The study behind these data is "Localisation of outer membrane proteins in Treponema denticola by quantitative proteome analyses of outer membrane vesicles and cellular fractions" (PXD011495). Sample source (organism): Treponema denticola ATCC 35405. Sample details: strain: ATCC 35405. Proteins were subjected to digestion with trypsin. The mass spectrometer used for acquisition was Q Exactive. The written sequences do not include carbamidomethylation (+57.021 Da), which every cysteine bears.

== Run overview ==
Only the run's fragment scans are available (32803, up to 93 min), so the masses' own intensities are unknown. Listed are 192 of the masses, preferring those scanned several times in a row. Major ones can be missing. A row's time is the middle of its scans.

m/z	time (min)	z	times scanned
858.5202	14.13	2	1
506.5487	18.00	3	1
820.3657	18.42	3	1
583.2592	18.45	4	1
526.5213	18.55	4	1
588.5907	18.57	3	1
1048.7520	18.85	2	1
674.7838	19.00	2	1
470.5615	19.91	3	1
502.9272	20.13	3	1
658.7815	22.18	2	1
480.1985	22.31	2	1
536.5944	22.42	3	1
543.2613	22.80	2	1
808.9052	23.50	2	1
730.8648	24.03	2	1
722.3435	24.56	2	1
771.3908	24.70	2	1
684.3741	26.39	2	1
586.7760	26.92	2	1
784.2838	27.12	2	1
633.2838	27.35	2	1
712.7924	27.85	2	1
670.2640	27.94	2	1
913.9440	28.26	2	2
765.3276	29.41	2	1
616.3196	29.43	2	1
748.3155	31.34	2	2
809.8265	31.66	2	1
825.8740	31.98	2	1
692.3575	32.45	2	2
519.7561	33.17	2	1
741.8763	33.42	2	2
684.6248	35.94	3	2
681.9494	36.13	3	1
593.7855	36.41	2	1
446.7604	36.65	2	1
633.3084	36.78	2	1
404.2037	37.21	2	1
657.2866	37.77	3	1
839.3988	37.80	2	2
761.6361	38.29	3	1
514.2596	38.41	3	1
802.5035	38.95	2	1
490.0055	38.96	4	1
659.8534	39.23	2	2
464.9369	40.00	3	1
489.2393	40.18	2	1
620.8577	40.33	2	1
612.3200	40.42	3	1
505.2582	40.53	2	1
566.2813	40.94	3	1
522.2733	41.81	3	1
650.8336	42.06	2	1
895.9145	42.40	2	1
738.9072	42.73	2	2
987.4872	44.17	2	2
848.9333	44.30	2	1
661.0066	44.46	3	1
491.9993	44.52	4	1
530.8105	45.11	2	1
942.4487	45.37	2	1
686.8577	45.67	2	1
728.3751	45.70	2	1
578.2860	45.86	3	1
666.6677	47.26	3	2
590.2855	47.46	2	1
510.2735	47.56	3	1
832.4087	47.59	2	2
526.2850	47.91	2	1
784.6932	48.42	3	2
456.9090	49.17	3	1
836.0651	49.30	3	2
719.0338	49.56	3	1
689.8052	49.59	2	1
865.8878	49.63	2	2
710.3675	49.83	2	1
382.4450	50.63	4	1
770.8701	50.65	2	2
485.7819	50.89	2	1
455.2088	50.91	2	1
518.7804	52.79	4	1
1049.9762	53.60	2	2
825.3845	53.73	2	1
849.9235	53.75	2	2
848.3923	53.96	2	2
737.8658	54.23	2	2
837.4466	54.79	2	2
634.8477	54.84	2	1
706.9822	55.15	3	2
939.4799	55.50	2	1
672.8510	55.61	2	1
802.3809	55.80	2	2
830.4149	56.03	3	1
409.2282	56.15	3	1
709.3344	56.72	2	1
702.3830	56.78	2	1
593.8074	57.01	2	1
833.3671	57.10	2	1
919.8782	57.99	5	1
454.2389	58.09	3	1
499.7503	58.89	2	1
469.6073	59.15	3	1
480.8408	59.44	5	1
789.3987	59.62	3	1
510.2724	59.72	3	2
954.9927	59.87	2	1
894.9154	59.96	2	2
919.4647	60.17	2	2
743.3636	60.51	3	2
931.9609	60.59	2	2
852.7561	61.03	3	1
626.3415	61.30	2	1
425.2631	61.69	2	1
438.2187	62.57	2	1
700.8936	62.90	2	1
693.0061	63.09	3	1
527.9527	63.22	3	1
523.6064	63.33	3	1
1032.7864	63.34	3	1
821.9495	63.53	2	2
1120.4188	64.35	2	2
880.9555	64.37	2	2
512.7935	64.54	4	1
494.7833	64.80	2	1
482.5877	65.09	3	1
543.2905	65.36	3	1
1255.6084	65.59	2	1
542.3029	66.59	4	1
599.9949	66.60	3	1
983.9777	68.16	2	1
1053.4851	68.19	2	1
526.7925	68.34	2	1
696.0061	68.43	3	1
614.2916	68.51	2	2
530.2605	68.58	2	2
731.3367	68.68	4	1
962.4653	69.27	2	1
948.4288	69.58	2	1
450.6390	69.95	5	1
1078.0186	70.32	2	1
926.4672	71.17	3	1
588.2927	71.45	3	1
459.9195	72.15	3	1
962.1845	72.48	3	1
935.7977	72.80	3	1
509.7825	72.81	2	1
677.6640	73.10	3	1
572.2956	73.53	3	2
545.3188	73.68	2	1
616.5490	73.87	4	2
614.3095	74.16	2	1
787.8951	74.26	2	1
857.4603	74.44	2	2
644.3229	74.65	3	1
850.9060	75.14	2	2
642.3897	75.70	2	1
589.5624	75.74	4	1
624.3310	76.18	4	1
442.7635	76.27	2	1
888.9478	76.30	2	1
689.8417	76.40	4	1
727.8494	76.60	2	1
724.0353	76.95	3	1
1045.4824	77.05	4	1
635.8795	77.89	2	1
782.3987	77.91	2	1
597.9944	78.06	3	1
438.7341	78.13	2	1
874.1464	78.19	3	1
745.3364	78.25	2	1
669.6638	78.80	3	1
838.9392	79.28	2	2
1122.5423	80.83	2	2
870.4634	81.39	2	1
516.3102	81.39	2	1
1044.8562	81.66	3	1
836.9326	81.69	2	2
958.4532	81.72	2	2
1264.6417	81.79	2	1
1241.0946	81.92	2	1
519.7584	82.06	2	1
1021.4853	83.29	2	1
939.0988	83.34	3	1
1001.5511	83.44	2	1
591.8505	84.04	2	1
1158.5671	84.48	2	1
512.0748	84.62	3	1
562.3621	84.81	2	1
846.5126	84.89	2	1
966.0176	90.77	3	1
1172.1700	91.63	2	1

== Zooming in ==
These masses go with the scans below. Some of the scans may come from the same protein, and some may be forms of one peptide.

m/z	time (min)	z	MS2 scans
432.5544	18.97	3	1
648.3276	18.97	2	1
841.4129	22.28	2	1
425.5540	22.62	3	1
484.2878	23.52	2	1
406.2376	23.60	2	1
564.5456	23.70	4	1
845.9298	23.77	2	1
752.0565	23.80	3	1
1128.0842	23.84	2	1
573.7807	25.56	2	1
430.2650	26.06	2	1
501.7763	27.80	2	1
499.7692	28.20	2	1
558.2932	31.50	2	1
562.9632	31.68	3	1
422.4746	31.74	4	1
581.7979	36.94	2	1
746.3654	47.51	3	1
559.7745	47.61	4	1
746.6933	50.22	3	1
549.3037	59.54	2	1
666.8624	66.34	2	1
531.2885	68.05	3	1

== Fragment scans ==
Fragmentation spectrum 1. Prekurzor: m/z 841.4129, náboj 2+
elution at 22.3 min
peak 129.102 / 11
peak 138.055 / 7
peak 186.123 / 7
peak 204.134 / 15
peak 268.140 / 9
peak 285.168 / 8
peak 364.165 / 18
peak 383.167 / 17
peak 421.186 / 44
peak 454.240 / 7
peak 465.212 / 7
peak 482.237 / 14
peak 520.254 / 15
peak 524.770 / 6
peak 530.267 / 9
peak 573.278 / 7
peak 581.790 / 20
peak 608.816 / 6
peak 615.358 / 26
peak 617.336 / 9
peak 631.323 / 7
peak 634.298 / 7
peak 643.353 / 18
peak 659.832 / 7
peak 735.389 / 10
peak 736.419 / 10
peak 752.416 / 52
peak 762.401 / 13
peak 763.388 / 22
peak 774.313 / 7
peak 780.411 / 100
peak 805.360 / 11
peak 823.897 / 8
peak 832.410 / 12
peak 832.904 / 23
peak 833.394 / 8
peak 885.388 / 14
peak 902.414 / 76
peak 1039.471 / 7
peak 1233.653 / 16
Candidates:
* QRGTSIHPGNNVGCGK: 0.99
From: Large ribosomal subunit protein bL27 (rpmA, Q73LW3)
Peak labels: 129.102 = y1-H2O | 186.123 = y2-H2O | 204.134 = y2 | 268.140 = b2-NH3 | 285.168 = b2 | 364.165 = y3 | 383.167 = internal PGNN | 421.186 = y4 | 482.237 = internal PGNNV | 520.254 = y5 | 524.770 = b10²⁺ | 530.267 = b5 | 573.278 = b11-NH3²⁺ | 581.790 = b11²⁺ | 615.358 = a6 | 631.323 = b12²⁺ | 634.298 = y6 | 643.353 = b6 | 659.832 = b13²⁺ | 752.416 = a7 | 762.401 = b7-H2O | 763.388 = b7-NH3 | 780.411 = b7 | 805.360 = y8 | 832.410 = precursor-H2O²⁺ | 832.904 = precursor-NH3²⁺ | 885.388 = y9-NH3 | 902.414 = y9 | 1039.471 = y10

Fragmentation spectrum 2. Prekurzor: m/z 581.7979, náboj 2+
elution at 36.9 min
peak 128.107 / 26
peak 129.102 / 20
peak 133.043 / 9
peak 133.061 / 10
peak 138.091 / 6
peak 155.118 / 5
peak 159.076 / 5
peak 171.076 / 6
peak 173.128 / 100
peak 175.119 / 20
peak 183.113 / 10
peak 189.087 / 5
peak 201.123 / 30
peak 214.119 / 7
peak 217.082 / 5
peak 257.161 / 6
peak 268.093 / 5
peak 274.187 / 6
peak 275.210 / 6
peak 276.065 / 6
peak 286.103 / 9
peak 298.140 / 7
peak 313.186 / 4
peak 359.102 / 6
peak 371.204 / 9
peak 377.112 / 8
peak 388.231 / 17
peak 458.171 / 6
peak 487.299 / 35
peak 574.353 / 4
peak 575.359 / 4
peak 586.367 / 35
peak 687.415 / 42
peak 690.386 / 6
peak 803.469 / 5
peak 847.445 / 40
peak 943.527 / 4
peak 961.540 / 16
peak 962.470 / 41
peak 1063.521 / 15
Candidates:
* VTDCTVVNVR: 0.99
From: Large ribosomal subunit protein uL23 (rplW, Q73PN0)
Peak labels: 133.043 = C(cam) immonium | 173.128 = a2 | 175.119 = y1 | 183.113 = b2-H2O | 189.087 = internal TD-CO | 201.123 = b2 | 214.119 = internal VN | 217.082 = internal TD | 257.161 = y2-NH3 | 274.187 = y2 | 276.065 = internal DC | 298.140 = b3-H2O | 313.186 = internal VVN | 359.102 = internal TDC-H2O | 371.204 = y3-NH3 | 377.112 = internal TDC | 388.231 = y3 | 458.171 = b4-H2O | 487.299 = y4 | 586.367 = y5 | 687.415 = y6 | 847.445 = y7 | 962.470 = y8 | 1063.521 = y9

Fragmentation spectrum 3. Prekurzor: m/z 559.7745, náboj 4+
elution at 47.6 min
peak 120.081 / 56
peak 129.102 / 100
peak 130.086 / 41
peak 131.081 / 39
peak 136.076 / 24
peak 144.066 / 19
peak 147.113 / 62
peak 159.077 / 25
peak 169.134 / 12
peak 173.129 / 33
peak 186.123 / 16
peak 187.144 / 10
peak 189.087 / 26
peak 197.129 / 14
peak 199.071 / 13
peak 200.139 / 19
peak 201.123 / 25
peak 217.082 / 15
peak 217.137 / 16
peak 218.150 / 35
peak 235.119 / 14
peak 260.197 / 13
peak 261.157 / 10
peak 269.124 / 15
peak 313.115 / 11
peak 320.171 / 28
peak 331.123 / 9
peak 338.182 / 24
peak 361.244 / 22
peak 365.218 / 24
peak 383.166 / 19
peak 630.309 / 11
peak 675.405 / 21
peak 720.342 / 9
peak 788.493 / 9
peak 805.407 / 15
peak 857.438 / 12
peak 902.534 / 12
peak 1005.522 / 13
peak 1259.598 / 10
Candidates:
* GTSIHPGNNVGCGKDYTLFAK: 0.90
From: Large ribosomal subunit protein bL27 (rpmA, Q73LW3)
Peak labels: 120.081 = F immonium | 129.102 = y1-H2O | 130.086 = y1-NH3 | 131.081 = a2 | 136.076 = Y immonium | 147.113 = y1 | 159.077 = b2 | 186.123 = internal GK | 189.087 = internal TS | 200.139 = y2-H2O | 201.123 = y2-NH3 | 218.150 = y2 | 235.119 = internal HP | 269.124 = internal PGN | 320.171 = internal SIH-H2O | 338.182 = internal SIH | 365.218 = y3 | 383.166 = internal PGNN | 630.309 = y11²⁺ | 857.438 = y7 | 1259.598 = y11

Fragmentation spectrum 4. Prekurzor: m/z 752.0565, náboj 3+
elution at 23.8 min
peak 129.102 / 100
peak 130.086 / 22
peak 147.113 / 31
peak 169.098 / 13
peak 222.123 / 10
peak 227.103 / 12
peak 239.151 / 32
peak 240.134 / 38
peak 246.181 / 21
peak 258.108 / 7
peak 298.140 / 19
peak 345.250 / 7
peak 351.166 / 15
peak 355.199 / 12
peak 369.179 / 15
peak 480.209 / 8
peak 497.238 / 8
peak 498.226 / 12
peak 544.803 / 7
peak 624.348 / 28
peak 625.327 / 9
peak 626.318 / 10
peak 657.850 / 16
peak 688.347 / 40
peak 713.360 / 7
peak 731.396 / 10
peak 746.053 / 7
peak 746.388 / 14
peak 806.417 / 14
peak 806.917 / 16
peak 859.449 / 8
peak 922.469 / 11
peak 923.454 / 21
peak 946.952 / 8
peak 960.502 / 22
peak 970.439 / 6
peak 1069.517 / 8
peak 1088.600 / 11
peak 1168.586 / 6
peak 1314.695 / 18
Candidates:
* QKEEKPAEPEKTQEQEVVK: 0.99
From: OmpA family protein (TDE_1663, Q73M47)
Peak labels: 129.102 = y1-H2O | 130.086 = y1-NH3 | 147.113 = y1 | 169.098 = internal PA | 227.103 = internal EP | 239.151 = b2-H2O | 240.134 = b2-NH3 | 246.181 = y2 | 258.108 = internal QE | 298.140 = internal PAE | 345.250 = y3 | 355.199 = internal EKP | 369.179 = b3-NH3 | 497.238 = b4-H2O | 498.226 = b4-NH3 | 544.803 = y9²⁺ | 625.327 = b5-H2O | 626.318 = b5-NH3 | 657.850 = y11²⁺ | 713.360 = y12-H2O²⁺ | 731.396 = y6 | 746.053 = precursor-H2O³⁺ | 746.388 = precursor-NH3³⁺ | 806.417 = y14²⁺ | 806.917 = y14²⁺ iso1 | 859.449 = y7 | 922.469 = b8-H2O | 923.454 = b8-NH3 | 946.952 = b16-NH3²⁺ | 960.502 = y8 | 1088.600 = y9 | 1314.695 = y11

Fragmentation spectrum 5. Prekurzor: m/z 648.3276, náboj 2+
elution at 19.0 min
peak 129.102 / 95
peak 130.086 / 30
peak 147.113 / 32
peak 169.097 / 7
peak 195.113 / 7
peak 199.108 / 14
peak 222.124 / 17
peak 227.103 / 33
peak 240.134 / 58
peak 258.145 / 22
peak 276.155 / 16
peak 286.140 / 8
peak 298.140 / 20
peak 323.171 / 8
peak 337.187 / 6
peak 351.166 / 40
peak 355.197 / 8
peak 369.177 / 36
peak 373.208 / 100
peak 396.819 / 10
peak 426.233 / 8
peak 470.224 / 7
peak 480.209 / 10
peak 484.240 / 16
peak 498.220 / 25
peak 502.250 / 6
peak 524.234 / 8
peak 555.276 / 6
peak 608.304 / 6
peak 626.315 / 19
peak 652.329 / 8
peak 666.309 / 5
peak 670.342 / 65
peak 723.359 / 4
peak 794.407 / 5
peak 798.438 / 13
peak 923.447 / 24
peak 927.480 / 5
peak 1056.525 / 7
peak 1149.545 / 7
Candidates:
* [-17.0265]-QKEEKPAEPEK: 0.99
From: OmpA family protein (TDE_1663, Q73M47)
Peak labels: 129.102 = y1-H2O | 130.086 = y1-NH3 | 147.113 = y1 | 169.097 = internal PA | 199.108 = internal EP-CO | 222.124 = b2-H2O | 227.103 = internal EP | 240.134 = b2 | 258.145 = y2-H2O | 276.155 = y2 | 298.140 = internal PAE | 351.166 = b3-H2O | 355.197 = y3-H2O | 369.177 = b3 | 373.208 = y3 | 426.233 = internal EKPA | 470.224 = a4 | 480.209 = b4-H2O | 484.240 = y4-H2O | 498.220 = b4 | 502.250 = y4 | 524.234 = internal PAEPE | 555.276 = y5-H2O | 608.304 = b5-H2O | 626.315 = b5 | 652.329 = y6-H2O | 670.342 = y6 | 794.407 = b7 | 798.438 = y7 | 923.447 = b8 | 927.480 = y8 | 1056.525 = y9 | 1149.545 = b10

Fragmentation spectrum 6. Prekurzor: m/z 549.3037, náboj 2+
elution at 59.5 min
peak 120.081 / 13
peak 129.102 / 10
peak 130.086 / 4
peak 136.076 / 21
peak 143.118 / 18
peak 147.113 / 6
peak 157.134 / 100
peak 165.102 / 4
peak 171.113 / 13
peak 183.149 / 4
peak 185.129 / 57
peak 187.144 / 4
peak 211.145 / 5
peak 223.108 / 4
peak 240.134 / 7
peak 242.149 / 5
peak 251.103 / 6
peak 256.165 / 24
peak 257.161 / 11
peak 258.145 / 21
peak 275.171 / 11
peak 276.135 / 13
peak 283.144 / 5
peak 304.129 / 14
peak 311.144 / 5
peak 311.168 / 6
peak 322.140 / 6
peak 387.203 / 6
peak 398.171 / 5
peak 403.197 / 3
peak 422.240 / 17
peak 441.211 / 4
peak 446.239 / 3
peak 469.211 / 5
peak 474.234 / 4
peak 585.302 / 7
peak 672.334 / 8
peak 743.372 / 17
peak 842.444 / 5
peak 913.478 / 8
Candidates:
* AIAVASYFQK: 0.99
From: OmpA family protein (TDE_1663, Q73M47)
Peak labels: 120.081 = F immonium | 129.102 = y1-H2O | 130.086 = y1-NH3 | 136.076 = Y immonium | 143.118 = internal AV-CO | 147.113 = y1 | 157.134 = a2 | 171.113 = internal AV | 185.129 = b2 | 223.108 = internal SY-CO | 242.149 = internal AVA | 251.103 = internal SY | 256.165 = b3 | 257.161 = y2-H2O | 258.145 = y2-NH3 | 275.171 = y2 | 276.135 = internal FQ | 304.129 = internal ASY-H2O | 322.140 = internal ASY | 398.171 = internal SYF | 422.240 = y3 | 469.211 = internal ASYF | 585.302 = y4 | 672.334 = y5 | 743.372 = y6 | 842.444 = y7 | 913.478 = y8

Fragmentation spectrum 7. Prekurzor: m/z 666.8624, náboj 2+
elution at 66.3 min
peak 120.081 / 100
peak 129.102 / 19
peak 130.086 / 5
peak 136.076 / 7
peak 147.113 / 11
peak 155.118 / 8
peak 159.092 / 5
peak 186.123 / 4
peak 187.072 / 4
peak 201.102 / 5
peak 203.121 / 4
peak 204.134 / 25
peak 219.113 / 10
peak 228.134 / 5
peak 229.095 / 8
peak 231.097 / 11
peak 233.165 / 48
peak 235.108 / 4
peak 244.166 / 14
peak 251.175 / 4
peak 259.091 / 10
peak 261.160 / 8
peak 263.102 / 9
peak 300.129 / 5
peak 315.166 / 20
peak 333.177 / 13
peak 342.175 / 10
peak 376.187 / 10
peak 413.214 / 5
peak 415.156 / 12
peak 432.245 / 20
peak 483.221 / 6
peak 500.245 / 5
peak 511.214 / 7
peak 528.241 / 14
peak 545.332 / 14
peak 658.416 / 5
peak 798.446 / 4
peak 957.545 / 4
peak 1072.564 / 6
Candidates:
* LFDANNIIVEGK: 0.99
From: OmpA family protein (TDE_1663, Q73M47)
Peak labels: 120.081 = F immonium | 129.102 = y1-H2O | 130.086 = y1-NH3 | 147.113 = y1 | 186.123 = y2-H2O | 187.072 = internal DA | 204.134 = y2 | 228.134 = internal NI | 229.095 = internal NN | 233.165 = a2 | 235.108 = internal FD-CO | 261.160 = b2 | 263.102 = internal FD | 300.129 = internal ANN | 315.166 = y3-H2O | 333.177 = y3 | 342.175 = internal NNI | 376.187 = b3 | 413.214 = internal ANNI | 415.156 = internal DANN | 432.245 = y4 | 545.332 = y5 | 658.416 = y6 | 957.545 = y9 | 1072.564 = y10

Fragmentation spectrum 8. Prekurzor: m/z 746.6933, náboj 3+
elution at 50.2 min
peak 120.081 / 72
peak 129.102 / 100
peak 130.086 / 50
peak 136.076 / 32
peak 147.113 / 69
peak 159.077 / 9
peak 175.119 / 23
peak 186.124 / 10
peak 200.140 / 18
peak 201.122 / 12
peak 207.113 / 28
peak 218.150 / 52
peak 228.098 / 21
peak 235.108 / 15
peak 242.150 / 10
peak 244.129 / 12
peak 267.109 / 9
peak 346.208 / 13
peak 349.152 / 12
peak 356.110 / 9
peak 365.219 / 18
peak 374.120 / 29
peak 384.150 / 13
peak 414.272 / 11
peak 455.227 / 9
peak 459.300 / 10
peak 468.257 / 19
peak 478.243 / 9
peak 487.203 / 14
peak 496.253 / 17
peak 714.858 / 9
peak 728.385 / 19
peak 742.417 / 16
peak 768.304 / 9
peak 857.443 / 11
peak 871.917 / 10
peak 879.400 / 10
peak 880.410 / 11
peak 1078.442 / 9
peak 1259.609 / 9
Candidates:
* GTSIHPGNN[+0.9840]VGCGKDYTLFAK isolated at M+1: 0.55
* GTSIHPGN[+0.9840]NVGCGKDYTLFAK isolated at M+1: 0.30
From: Large ribosomal subunit protein bL27 (rpmA, Q73LW3)
Peak labels (first sequence): 120.081 = F immonium | 129.102 = y1-H2O | 130.086 = y1-NH3 | 136.076 = Y immonium | 147.113 = y1 | 159.077 = b2 | 186.124 = internal GK | 200.140 = y2-H2O | 201.122 = y2-NH3 | 218.150 = y2 | 228.098 = b3-H2O | 244.129 = internal KD | 365.219 = y3 | 384.150 = internal PGNN[+0.9840] | 468.257 = a5 | 478.243 = b5-H2O | 496.253 = b5 | 742.417 = y6 | 857.443 = y7 | 879.400 = b9 | 880.410 = b9 iso1 | 1259.609 = y11

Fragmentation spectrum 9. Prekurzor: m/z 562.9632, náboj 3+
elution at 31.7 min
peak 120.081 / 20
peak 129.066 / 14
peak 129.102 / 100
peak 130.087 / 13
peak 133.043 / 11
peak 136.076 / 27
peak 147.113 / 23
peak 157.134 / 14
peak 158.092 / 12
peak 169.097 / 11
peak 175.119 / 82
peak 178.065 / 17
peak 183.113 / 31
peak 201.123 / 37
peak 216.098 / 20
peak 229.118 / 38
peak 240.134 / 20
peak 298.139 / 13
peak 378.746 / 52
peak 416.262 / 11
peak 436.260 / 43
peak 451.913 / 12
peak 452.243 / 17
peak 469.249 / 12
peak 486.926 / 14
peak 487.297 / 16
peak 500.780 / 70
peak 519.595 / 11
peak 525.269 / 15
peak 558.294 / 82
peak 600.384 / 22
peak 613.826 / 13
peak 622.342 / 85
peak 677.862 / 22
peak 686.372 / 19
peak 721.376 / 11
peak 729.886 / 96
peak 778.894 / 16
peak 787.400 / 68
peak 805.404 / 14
Candidates:
* LDSQKDEDRIALQR: 0.99
From: OmpA family protein (TDE_1663, Q73M47)
Peak labels: 158.092 = y1-NH3 | 175.119 = y1 | 201.123 = a2 | 216.098 = internal SQ | 229.118 = b2 | 298.139 = b3-H2O | 378.746 = y6²⁺ | 416.262 = y3 | 436.260 = y7²⁺ | 486.926 = y12³⁺ | 487.297 = y4 | 500.780 = y8²⁺ | 525.269 = y13³⁺ | 558.294 = y9²⁺ | 600.384 = y5 | 613.826 = y10-NH3²⁺ | 622.342 = y10²⁺ | 677.862 = y11-NH3²⁺ | 686.372 = y11²⁺ | 721.376 = y12-NH3²⁺ | 729.886 = y12²⁺ | 778.894 = y13-NH3²⁺ | 787.400 = y13²⁺

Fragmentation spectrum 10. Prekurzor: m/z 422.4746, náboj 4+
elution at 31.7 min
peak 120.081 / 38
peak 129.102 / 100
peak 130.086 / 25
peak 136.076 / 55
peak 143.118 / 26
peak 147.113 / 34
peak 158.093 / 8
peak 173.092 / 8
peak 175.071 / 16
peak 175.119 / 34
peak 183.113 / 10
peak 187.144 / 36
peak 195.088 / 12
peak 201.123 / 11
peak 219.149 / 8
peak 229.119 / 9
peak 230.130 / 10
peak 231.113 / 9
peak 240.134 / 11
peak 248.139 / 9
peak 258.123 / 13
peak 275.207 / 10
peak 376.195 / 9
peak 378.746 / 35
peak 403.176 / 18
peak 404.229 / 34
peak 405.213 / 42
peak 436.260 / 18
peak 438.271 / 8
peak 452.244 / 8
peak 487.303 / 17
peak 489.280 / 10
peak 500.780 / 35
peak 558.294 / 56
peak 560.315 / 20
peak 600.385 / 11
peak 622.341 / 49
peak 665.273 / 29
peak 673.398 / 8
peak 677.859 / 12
The same neutral mass as scan 9, in a different charge state and at about the same time. Shared peaks include that scan's y1, y4, y5, y6²⁺, y7²⁺, y8²⁺, y9²⁺ and y10²⁺.
Candidates:
* LDSQKDEDRIALQR: 0.99
From: OmpA family protein (TDE_1663, Q73M47)
Peak labels: 158.093 = y1-NH3 | 175.119 = y1 | 201.123 = a2 | 229.119 = b2 | 378.746 = y6²⁺ | 436.260 = y7²⁺ | 487.303 = y4 | 500.780 = y8²⁺ | 558.294 = y9²⁺ | 600.385 = y5 | 622.341 = y10²⁺ | 677.859 = y11-NH3²⁺

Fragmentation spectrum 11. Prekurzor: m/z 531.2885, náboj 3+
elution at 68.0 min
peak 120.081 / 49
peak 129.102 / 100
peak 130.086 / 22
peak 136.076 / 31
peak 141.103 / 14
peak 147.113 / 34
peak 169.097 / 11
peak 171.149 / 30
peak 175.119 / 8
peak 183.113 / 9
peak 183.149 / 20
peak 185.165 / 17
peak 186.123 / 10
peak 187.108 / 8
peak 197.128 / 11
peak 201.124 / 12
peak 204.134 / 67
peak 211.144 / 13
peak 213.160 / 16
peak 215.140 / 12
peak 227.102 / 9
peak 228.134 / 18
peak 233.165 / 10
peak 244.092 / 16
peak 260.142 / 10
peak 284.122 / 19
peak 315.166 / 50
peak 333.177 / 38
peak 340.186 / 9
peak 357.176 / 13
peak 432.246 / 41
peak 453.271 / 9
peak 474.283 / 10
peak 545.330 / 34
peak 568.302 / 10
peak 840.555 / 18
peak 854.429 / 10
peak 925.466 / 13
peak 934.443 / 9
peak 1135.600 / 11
Against scan 7, the neutral mass is about 259.13 Da heavier. The peaks in common include that scan's y1, y2, y3, y4 and y5.
Candidates:
* MKLFDANNIIVEGK: 0.99
From: OmpA family protein (TDE_1663, Q73M47)
Peak labels: 120.081 = F immonium | 129.102 = y1-H2O | 130.086 = y1-NH3 | 147.113 = y1 | 185.165 = internal IV-CO | 186.123 = y2-H2O | 187.108 = y2-NH3 | 204.134 = y2 | 213.160 = internal IV | 228.134 = internal NI | 260.142 = b2 | 315.166 = y3-H2O | 333.177 = y3 | 432.246 = y4 | 545.330 = y5 | 934.443 = b8

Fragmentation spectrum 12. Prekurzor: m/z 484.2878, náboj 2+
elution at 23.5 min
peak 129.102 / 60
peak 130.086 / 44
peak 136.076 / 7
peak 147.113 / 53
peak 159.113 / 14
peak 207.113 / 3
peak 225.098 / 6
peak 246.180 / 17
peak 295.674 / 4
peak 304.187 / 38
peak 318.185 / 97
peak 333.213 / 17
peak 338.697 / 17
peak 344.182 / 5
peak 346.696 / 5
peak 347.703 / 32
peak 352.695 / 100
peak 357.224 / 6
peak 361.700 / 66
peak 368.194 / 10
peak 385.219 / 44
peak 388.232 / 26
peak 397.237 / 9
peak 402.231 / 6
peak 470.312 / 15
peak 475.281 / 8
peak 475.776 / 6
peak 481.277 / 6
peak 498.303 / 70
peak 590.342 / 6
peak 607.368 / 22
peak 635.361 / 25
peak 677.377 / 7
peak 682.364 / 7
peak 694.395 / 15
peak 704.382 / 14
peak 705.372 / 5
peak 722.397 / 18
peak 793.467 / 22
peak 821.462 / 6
Candidates:
* RVEIHSVK: 0.99
From: OmpA family protein (TDE_1663, Q73M47)
Peak labels: 129.102 = y1-H2O | 130.086 = y1-NH3 | 147.113 = y1 | 225.098 = internal HS | 246.180 = y2 | 318.185 = b5²⁺ | 333.213 = y3 | 352.695 = b6-H2O²⁺ | 357.224 = a3 | 361.700 = b6²⁺ | 368.194 = b3-NH3 | 385.219 = b3 | 402.231 = b7-H2O²⁺ | 470.312 = a4 | 475.281 = precursor-H2O²⁺ | 475.776 = precursor-NH3²⁺ | 481.277 = b4-NH3 | 498.303 = b4 | 607.368 = a5 | 635.361 = b5 | 694.395 = a6 | 704.382 = b6-H2O | 705.372 = b6-NH3 | 722.397 = b6 | 793.467 = a7 | 821.462 = b7

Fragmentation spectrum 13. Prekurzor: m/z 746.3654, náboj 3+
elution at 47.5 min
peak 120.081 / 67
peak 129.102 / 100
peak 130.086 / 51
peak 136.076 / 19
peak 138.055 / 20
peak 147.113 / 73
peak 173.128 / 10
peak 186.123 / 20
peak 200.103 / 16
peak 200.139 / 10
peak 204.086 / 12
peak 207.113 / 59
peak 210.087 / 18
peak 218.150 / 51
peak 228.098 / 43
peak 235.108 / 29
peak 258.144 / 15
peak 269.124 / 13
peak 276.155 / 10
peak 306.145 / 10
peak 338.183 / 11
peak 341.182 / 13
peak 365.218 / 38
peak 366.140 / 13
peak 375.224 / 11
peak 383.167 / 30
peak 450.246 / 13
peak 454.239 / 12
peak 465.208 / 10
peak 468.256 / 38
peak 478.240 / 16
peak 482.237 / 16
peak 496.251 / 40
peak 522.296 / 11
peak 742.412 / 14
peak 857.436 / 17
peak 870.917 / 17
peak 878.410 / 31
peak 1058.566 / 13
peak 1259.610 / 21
Candidates:
* GTSIHPGNNVGCGKDYTLFAK isolated at M+1: 0.90
From: Large ribosomal subunit protein bL27 (rpmA, Q73LW3)
Peak labels: 120.081 = F immonium | 129.102 = y1-H2O | 130.086 = y1-NH3 | 136.076 = Y immonium | 147.113 = y1 | 186.123 = internal GK | 200.139 = y2-H2O | 218.150 = y2 | 228.098 = b3-H2O | 269.124 = internal PGN | 338.183 = internal SIH | 341.182 = b4-H2O | 365.218 = y3 | 383.167 = internal PGNN | 468.256 = a5 | 478.240 = b5-H2O | 482.237 = internal PGNNV | 496.251 = b5 | 742.412 = y6 | 857.436 = y7 | 870.917 = y16²⁺ | 878.410 = b9 | 1259.610 = y11

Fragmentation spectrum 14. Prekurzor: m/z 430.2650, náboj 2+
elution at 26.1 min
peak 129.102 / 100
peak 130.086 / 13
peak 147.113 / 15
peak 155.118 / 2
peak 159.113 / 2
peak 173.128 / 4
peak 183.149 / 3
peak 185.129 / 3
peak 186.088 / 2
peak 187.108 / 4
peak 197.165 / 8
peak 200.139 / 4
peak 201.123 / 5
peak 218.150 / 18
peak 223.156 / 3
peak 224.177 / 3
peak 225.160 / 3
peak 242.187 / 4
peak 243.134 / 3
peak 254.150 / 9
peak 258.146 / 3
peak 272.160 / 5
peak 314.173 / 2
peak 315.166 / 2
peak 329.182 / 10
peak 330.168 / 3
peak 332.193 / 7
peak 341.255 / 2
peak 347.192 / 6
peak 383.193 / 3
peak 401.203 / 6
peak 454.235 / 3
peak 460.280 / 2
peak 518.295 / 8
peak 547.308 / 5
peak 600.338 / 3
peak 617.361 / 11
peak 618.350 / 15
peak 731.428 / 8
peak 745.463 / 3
Candidates:
* KLASIEAK: 0.99
From: Large ribosomal subunit protein bL27 (rpmA, Q73LW3)
Peak labels: 129.102 = y1-H2O | 130.086 = y1-NH3 | 147.113 = y1 | 200.139 = y2-H2O | 201.123 = y2-NH3 | 218.150 = y2 | 224.177 = b2-H2O | 225.160 = b2-NH3 | 242.187 = b2 | 254.150 = internal LAS-H2O | 272.160 = internal LAS | 314.173 = internal IEA | 329.182 = y3-H2O | 330.168 = y3-NH3 | 347.192 = y3 | 401.203 = internal ASIE | 460.280 = y4 | 547.308 = y5 | 600.338 = y6-H2O | 618.350 = y6 | 731.428 = y7

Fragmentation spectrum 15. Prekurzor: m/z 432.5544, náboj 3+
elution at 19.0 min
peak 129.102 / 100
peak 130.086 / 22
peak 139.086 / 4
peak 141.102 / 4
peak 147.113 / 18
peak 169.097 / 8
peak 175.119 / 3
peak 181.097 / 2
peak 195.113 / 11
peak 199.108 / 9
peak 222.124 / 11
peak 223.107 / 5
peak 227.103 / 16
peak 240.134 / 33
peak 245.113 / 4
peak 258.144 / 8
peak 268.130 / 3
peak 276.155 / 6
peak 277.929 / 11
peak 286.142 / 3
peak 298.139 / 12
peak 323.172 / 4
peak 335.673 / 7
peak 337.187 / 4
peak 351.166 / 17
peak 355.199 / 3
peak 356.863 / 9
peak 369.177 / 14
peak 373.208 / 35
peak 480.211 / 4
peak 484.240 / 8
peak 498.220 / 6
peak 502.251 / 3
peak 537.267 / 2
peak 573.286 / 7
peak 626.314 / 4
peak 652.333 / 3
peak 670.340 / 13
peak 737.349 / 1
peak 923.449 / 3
Same neutral mass as scan 5, in a different charge state and at about the same time. Shared peaks include that scan's b4, b5, b8, y1, y2, y3, y4 and y6.
Candidates:
* [-17.0265]-QKEEKPAEPEK: 0.99
From: OmpA family protein (TDE_1663, Q73M47)
Peak labels: 129.102 = y1-H2O | 130.086 = y1-NH3 | 141.102 = internal PA-CO | 147.113 = y1 | 169.097 = internal PA | 199.108 = internal EP-CO | 222.124 = b2-H2O | 223.107 = b2-NH3 | 227.103 = internal EP | 240.134 = b2 | 258.144 = y2-H2O | 276.155 = y2 | 298.139 = internal PAE | 335.673 = y6²⁺ | 351.166 = b3-H2O | 355.199 = y3-H2O | 369.177 = b3 | 373.208 = y3 | 480.211 = b4-H2O | 484.240 = y4-H2O | 498.220 = b4 | 502.251 = y4 | 573.286 = y5 | 626.314 = b5 | 652.333 = y6-H2O | 670.340 = y6 | 923.449 = b8

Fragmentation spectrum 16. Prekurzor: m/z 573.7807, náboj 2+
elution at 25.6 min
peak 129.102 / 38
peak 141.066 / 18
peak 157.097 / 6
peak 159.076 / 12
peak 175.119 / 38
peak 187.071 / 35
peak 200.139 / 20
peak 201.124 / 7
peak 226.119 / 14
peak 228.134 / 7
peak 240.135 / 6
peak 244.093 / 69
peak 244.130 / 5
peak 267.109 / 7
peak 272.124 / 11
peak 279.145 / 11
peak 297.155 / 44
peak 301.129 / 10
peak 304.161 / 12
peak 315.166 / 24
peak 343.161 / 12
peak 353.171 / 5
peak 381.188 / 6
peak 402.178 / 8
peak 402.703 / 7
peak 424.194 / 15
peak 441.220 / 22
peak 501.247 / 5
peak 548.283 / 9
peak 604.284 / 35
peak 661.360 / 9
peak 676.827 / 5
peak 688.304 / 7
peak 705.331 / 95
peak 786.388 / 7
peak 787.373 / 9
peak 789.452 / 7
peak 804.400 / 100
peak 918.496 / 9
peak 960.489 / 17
Candidates:
* ADGVVTYHER: 0.99
From: Large ribosomal subunit protein bL27 (rpmA, Q73LW3)
Peak labels: 129.102 = internal GV-CO | 157.097 = internal GV | 159.076 = a2 | 175.119 = y1 | 187.071 = b2 | 201.124 = internal VT | 244.093 = b3 | 267.109 = internal HE | 272.124 = internal DGV | 301.129 = internal YH | 304.161 = y2 | 315.166 = a4 | 343.161 = b4 | 353.171 = y5²⁺ | 402.178 = internal TYH | 402.703 = y6²⁺ | 424.194 = y3-NH3 | 441.220 = y3 | 501.247 = internal VTYH | 604.284 = y4 | 688.304 = y5-NH3 | 705.331 = y5 | 786.388 = y6-H2O | 787.373 = y6-NH3 | 804.400 = y6 | 960.489 = y8
Likely also present: NIEKLSSAQR (2+), giving 228.134 = b2 | 548.283 = y5 | 661.360 = y6 | 789.452 = y7 | 918.496 = y8

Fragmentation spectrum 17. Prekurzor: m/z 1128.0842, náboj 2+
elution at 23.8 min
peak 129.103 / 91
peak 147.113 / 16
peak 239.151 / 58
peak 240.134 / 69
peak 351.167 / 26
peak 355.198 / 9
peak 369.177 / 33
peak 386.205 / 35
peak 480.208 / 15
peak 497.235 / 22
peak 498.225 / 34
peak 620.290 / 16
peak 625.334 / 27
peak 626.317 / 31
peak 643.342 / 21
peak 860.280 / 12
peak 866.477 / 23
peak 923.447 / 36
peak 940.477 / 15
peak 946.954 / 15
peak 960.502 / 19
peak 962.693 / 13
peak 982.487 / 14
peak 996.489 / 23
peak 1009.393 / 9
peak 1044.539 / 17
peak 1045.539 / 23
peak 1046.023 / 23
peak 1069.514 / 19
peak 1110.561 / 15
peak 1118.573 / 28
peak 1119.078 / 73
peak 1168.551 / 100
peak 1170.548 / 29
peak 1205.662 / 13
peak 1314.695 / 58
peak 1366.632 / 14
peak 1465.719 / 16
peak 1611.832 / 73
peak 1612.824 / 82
Candidates:
* QKEEKPAEPEKTQEQEVVK isolated at M+1: 0.90
From: OmpA family protein (TDE_1663, Q73M47)
Peak labels: 129.103 = y1-H2O | 147.113 = y1 | 239.151 = b2-H2O | 240.134 = b2-NH3 | 355.198 = internal EKP | 369.177 = b3-NH3 | 386.205 = b3 | 497.235 = b4-H2O | 498.225 = b4-NH3 | 625.334 = b5-H2O | 626.317 = b5-NH3 | 643.342 = b5 | 923.447 = b8-NH3 | 940.477 = b8 | 946.954 = b16-NH3²⁺ | 960.502 = y8 | 996.489 = b17-NH3²⁺ | 1046.023 = b18-NH3²⁺ | 1118.573 = precursor-H2O²⁺ | 1119.078 = precursor-NH3²⁺ | 1314.695 = y11 | 1611.832 = y14 | 1612.824 = y14 iso1

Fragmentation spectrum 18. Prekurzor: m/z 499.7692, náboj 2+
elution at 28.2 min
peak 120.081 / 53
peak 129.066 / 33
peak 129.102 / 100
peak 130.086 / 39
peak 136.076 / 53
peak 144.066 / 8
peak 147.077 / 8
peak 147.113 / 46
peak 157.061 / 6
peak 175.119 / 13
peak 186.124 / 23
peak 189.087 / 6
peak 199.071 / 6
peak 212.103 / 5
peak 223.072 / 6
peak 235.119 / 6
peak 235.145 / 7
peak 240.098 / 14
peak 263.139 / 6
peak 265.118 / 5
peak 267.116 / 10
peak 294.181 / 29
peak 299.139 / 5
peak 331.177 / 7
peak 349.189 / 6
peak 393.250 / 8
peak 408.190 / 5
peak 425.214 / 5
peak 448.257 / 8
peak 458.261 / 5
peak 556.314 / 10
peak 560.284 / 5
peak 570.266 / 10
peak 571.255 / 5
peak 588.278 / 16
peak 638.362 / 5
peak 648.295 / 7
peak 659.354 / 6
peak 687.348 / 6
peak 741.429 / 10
Candidates:
* EQGKYVFK: 0.99
From: Large ribosomal subunit protein uL23 (rplW, Q73PN0)
Peak labels: 120.081 = F immonium | 129.102 = y1-H2O | 130.086 = y1-NH3 | 136.076 = Y immonium | 147.113 = y1 | 186.124 = internal GK | 235.145 = internal YV-CO | 240.098 = b2-H2O | 263.139 = internal YV | 294.181 = y2 | 349.189 = internal GKY | 393.250 = y3 | 425.214 = b4-H2O | 448.257 = internal GKYV | 556.314 = y4 | 588.278 = b5-H2O | 687.348 = b6-H2O | 741.429 = y6

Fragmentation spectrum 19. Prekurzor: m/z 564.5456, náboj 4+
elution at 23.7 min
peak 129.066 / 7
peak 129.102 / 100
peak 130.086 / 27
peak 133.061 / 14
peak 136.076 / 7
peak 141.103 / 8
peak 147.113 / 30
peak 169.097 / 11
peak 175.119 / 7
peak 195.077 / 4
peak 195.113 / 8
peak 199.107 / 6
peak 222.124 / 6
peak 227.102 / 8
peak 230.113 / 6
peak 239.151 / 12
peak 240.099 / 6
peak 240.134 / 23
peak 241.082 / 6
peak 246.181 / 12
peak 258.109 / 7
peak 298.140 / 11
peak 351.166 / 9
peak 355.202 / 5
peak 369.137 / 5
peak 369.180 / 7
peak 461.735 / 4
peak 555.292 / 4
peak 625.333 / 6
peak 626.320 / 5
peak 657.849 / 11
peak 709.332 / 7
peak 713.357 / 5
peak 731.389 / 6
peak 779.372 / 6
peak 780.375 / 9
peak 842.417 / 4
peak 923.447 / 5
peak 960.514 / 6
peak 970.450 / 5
Candidates:
* QKEEKPAEPEKTQEQEVVK isolated at M+1: 0.90
From: OmpA family protein (TDE_1663, Q73M47)
Peak labels: 129.102 = y1-H2O | 130.086 = y1-NH3 | 147.113 = y1 | 239.151 = b2-H2O | 240.134 = b2-NH3 | 246.181 = y2 | 298.140 = internal PAE | 369.180 = b3-NH3 | 461.735 = b8-H2O²⁺ | 625.333 = b5-H2O | 626.320 = b5-NH3 | 657.849 = y11²⁺ | 731.389 = y6 | 923.447 = b8-NH3

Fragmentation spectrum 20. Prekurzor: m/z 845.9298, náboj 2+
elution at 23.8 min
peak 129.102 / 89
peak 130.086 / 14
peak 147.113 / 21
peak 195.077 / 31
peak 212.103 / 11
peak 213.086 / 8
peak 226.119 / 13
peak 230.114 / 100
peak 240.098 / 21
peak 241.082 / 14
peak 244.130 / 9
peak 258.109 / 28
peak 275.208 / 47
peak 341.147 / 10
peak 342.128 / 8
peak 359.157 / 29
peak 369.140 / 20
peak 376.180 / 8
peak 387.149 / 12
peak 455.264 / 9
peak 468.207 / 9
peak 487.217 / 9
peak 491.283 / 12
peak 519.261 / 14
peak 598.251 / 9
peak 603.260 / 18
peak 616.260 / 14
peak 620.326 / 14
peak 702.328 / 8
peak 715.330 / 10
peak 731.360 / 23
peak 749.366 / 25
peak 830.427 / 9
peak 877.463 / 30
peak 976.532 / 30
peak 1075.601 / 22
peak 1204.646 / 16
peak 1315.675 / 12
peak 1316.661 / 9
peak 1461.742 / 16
Candidates:
* TQEQEVVKEETDKK: 0.99
From: OmpA family protein (TDE_1663, Q73M47)
Peak labels: 129.102 = y1-H2O | 130.086 = y1-NH3 | 147.113 = y1 | 212.103 = b2-H2O | 213.086 = b2-NH3 | 230.114 = b2 | 240.098 = internal QE-H2O | 244.130 = internal DK | 258.109 = internal QE | 275.208 = y2 | 341.147 = b3-H2O | 342.128 = b3-NH3 | 359.157 = b3 | 369.140 = internal EQE-H2O | 387.149 = internal EQE | 487.217 = b4 | 491.283 = y4 | 598.251 = b5-H2O | 616.260 = b5 | 620.326 = y5 | 715.330 = b6 | 731.360 = y6-H2O | 749.366 = y6 | 877.463 = y7 | 976.532 = y8 | 1075.601 = y9 | 1204.646 = y10 | 1315.675 = y11-NH3 | 1461.742 = y12

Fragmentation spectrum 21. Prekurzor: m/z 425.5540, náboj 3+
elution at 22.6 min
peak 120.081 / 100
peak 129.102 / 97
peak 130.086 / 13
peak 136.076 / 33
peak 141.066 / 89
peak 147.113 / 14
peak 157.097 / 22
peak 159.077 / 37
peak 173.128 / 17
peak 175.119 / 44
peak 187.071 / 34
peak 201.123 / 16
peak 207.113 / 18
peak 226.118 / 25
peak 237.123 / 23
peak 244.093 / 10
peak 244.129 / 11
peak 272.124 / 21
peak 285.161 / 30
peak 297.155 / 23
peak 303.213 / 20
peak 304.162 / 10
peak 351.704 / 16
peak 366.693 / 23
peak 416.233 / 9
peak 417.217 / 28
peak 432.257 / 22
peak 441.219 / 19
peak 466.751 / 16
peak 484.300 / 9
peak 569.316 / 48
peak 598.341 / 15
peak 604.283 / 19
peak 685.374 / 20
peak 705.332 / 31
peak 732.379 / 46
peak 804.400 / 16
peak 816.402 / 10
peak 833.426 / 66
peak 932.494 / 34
Compared with scan 16, this peptide measures about 128.09 Da heavier. Recurring here: that scan's b2 and b3. Shifted by that mass: scan 16's y1 to 303.213 (y2 here), y2 to 432.257 (y3 here), y3 to 569.316 (y4 here), y4 to 732.379 (y5 here), y5 to 833.426 (y6 here).
Candidates:
* ADGVVTYHERK: 0.99
From: Large ribosomal subunit protein bL27 (rpmA, Q73LW3)
Peak labels: 129.102 = y1-H2O | 130.086 = y1-NH3 | 136.076 = Y immonium | 147.113 = y1 | 157.097 = internal GV | 159.077 = a2 | 173.128 = internal VT-CO | 187.071 = b2 | 201.123 = internal VT | 244.093 = b3 | 272.124 = internal DGV | 285.161 = y4²⁺ | 303.213 = y2 | 366.693 = y5²⁺ | 417.217 = y6²⁺ | 432.257 = y3 | 466.751 = y7²⁺ | 569.316 = y4 | 732.379 = y5 | 816.402 = y6-NH3 | 833.426 = y6 | 932.494 = y7

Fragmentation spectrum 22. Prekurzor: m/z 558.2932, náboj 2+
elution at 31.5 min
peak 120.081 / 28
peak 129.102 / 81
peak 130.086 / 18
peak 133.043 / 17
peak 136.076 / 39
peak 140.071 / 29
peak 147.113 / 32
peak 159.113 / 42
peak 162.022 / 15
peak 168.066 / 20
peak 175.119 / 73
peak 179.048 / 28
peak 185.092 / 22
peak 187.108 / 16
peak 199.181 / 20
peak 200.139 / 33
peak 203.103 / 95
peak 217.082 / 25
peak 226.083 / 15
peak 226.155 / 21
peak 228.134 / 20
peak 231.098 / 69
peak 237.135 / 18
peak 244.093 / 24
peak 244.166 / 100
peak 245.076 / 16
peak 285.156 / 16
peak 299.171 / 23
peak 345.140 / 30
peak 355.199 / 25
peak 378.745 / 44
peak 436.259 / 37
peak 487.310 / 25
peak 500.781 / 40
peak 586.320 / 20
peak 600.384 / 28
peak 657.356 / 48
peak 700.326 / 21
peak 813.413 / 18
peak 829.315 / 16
Against scan 9, this peptide measures about 571.30 Da lighter. The peaks in common include that scan's y1, y5, y6²⁺, y7²⁺ and y8²⁺.
Candidates:
* DEDRIALQR: 0.99
From: OmpA family protein (TDE_1663, Q73M47)
Peak labels: 175.119 = y1 | 217.082 = a2 | 245.076 = b2 | 378.745 = y6²⁺ | 436.259 = y7²⁺ | 500.781 = y8²⁺ | 600.384 = y5 | 700.326 = b6 | 813.413 = b7

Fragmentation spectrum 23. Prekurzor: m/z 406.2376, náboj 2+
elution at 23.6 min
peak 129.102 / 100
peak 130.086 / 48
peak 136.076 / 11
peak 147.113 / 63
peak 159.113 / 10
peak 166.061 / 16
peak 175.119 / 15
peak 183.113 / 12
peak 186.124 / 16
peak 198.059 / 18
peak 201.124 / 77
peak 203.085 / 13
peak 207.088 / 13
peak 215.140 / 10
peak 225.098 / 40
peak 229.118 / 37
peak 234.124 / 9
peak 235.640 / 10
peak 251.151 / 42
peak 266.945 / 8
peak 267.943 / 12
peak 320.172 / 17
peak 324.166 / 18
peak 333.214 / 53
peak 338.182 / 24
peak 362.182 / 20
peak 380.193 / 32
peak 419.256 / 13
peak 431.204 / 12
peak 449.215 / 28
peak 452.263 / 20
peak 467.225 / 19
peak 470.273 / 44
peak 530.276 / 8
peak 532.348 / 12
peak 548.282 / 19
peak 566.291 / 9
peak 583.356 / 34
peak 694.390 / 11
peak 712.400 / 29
Compared with scan 12, the neutral mass is about 156.10 Da lighter. The peaks in common include scan 12's y1 and y3. Moved by the same mass: that scan's b3 to 229.118 (b2 here), b6 to 566.291 (b5 here).
Candidates:
* VEIHSVK: 0.99
From: OmpA family protein (TDE_1663, Q73M47)
Peak labels: 129.102 = y1-H2O | 130.086 = y1-NH3 | 147.113 = y1 | 201.124 = a2 | 207.088 = internal HS-H2O | 225.098 = internal HS | 229.118 = b2 | 235.640 = y4²⁺ | 251.151 = internal IH | 320.172 = internal IHS-H2O | 324.166 = internal HSV | 333.214 = y3 | 338.182 = internal IHS | 362.182 = internal EIH-H2O | 380.193 = internal EIH | 452.263 = y4-H2O | 467.225 = internal EIHS | 470.273 = y4 | 548.282 = b5-H2O | 566.291 = b5 | 583.356 = y5 | 694.390 = y6-H2O | 712.400 = y6

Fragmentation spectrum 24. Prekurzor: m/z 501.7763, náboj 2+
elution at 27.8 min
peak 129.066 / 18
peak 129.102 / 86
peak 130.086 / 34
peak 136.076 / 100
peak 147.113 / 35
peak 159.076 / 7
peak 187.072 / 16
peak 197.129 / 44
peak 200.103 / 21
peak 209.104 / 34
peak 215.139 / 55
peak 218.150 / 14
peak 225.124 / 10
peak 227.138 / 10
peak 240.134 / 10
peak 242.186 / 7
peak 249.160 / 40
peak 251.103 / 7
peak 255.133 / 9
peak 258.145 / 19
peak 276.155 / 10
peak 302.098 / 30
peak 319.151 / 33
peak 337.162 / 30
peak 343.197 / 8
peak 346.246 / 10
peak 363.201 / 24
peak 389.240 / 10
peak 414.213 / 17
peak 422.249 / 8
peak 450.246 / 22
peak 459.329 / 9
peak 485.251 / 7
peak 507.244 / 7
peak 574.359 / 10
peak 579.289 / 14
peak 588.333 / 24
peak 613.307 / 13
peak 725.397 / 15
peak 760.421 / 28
Candidates:
* EIGEDLKAK: 0.98
From: OmpA family protein (TDE_1663, Q73M47)
Peak labels: 129.102 = y1-H2O | 130.086 = y1-NH3 | 147.113 = y1 | 215.139 = a2 | 218.150 = y2 | 225.124 = b2-H2O | 302.098 = internal GED | 343.197 = y6-H2O²⁺ | 346.246 = y3 | 459.329 = y4 | 574.359 = y5 | 760.421 = y7
Likely also present: YIHAQIEK (2+), giving 276.155 = y2 | 389.240 = y3 | 414.213 = b3 | 485.251 = b4 | 588.333 = y5 | 613.307 = b5 | 725.397 = y6

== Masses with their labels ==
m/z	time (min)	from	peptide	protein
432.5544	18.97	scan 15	[-17.0265]-QKEEKPAEPEK	OmpA family protein (Q73M47)
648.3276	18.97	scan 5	[-17.0265]-QKEEKPAEPEK	OmpA family protein (Q73M47)
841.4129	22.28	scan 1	QRGTSIHPGNNVGCGK	rpmA
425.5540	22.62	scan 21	ADGVVTYHERK	rpmA
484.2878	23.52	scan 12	RVEIHSVK	OmpA family protein (Q73M47)
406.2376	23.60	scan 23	VEIHSVK	OmpA family protein (Q73M47)
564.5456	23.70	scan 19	QKEEKPAEPEKTQEQEVVK isolated at M+1	OmpA family protein (Q73M47)
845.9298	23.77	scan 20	TQEQEVVKEETDKK	OmpA family protein (Q73M47)
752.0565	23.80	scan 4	QKEEKPAEPEKTQEQEVVK	OmpA family protein (Q73M47)
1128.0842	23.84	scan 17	QKEEKPAEPEKTQEQEVVK isolated at M+1	OmpA family protein (Q73M47)
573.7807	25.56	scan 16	ADGVVTYHER	rpmA
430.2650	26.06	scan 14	KLASIEAK	rpmA
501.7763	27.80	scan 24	EIGEDLKAK	OmpA family protein (Q73M47)
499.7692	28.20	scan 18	EQGKYVFK	rplW
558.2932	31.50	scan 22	DEDRIALQR	OmpA family protein (Q73M47)
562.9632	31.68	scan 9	LDSQKDEDRIALQR	OmpA family protein (Q73M47)
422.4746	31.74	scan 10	LDSQKDEDRIALQR	OmpA family protein (Q73M47)
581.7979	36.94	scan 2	VTDCTVVNVR	rplW
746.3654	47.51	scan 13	GTSIHPGNNVGCGKDYTLFAK isolated at M+1	rpmA
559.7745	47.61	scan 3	GTSIHPGNNVGCGKDYTLFAK	rpmA
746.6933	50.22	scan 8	GTSIHPGNN[+0.9840]VGCGKDYTLFAK isolated at M+1 (uncertain)	rpmA
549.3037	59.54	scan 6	AIAVASYFQK	OmpA family protein (Q73M47)
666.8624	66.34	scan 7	LFDANNIIVEGK	OmpA family protein (Q73M47)
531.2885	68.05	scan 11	MKLFDANNIIVEGK	OmpA family protein (Q73M47)

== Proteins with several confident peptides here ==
- Scans 1, 3, 8, 13, 14, 16 and 21: 5 peptides of Large ribosomal subunit protein bL27 (rpmA, Q73LW3). These scans cover residues 40-73 and 76-83 of its 83 residues.
- Scans 2 and 18: 2 peptides of Large ribosomal subunit protein uL23 (rplW, Q73PN0). These scans cover residues 21-28 and 50-59 of its 94 residues.
- Scans 4, 5, 6, 7, 9, 10, 11, 12, 15, 17, 19, 20, 22, 23 and 24: 11 peptides of OmpA family protein (TDE_1663, Q73M47). These scans cover residues 25-49, 81-89, 103-140 and 160-167 of its 167 residues.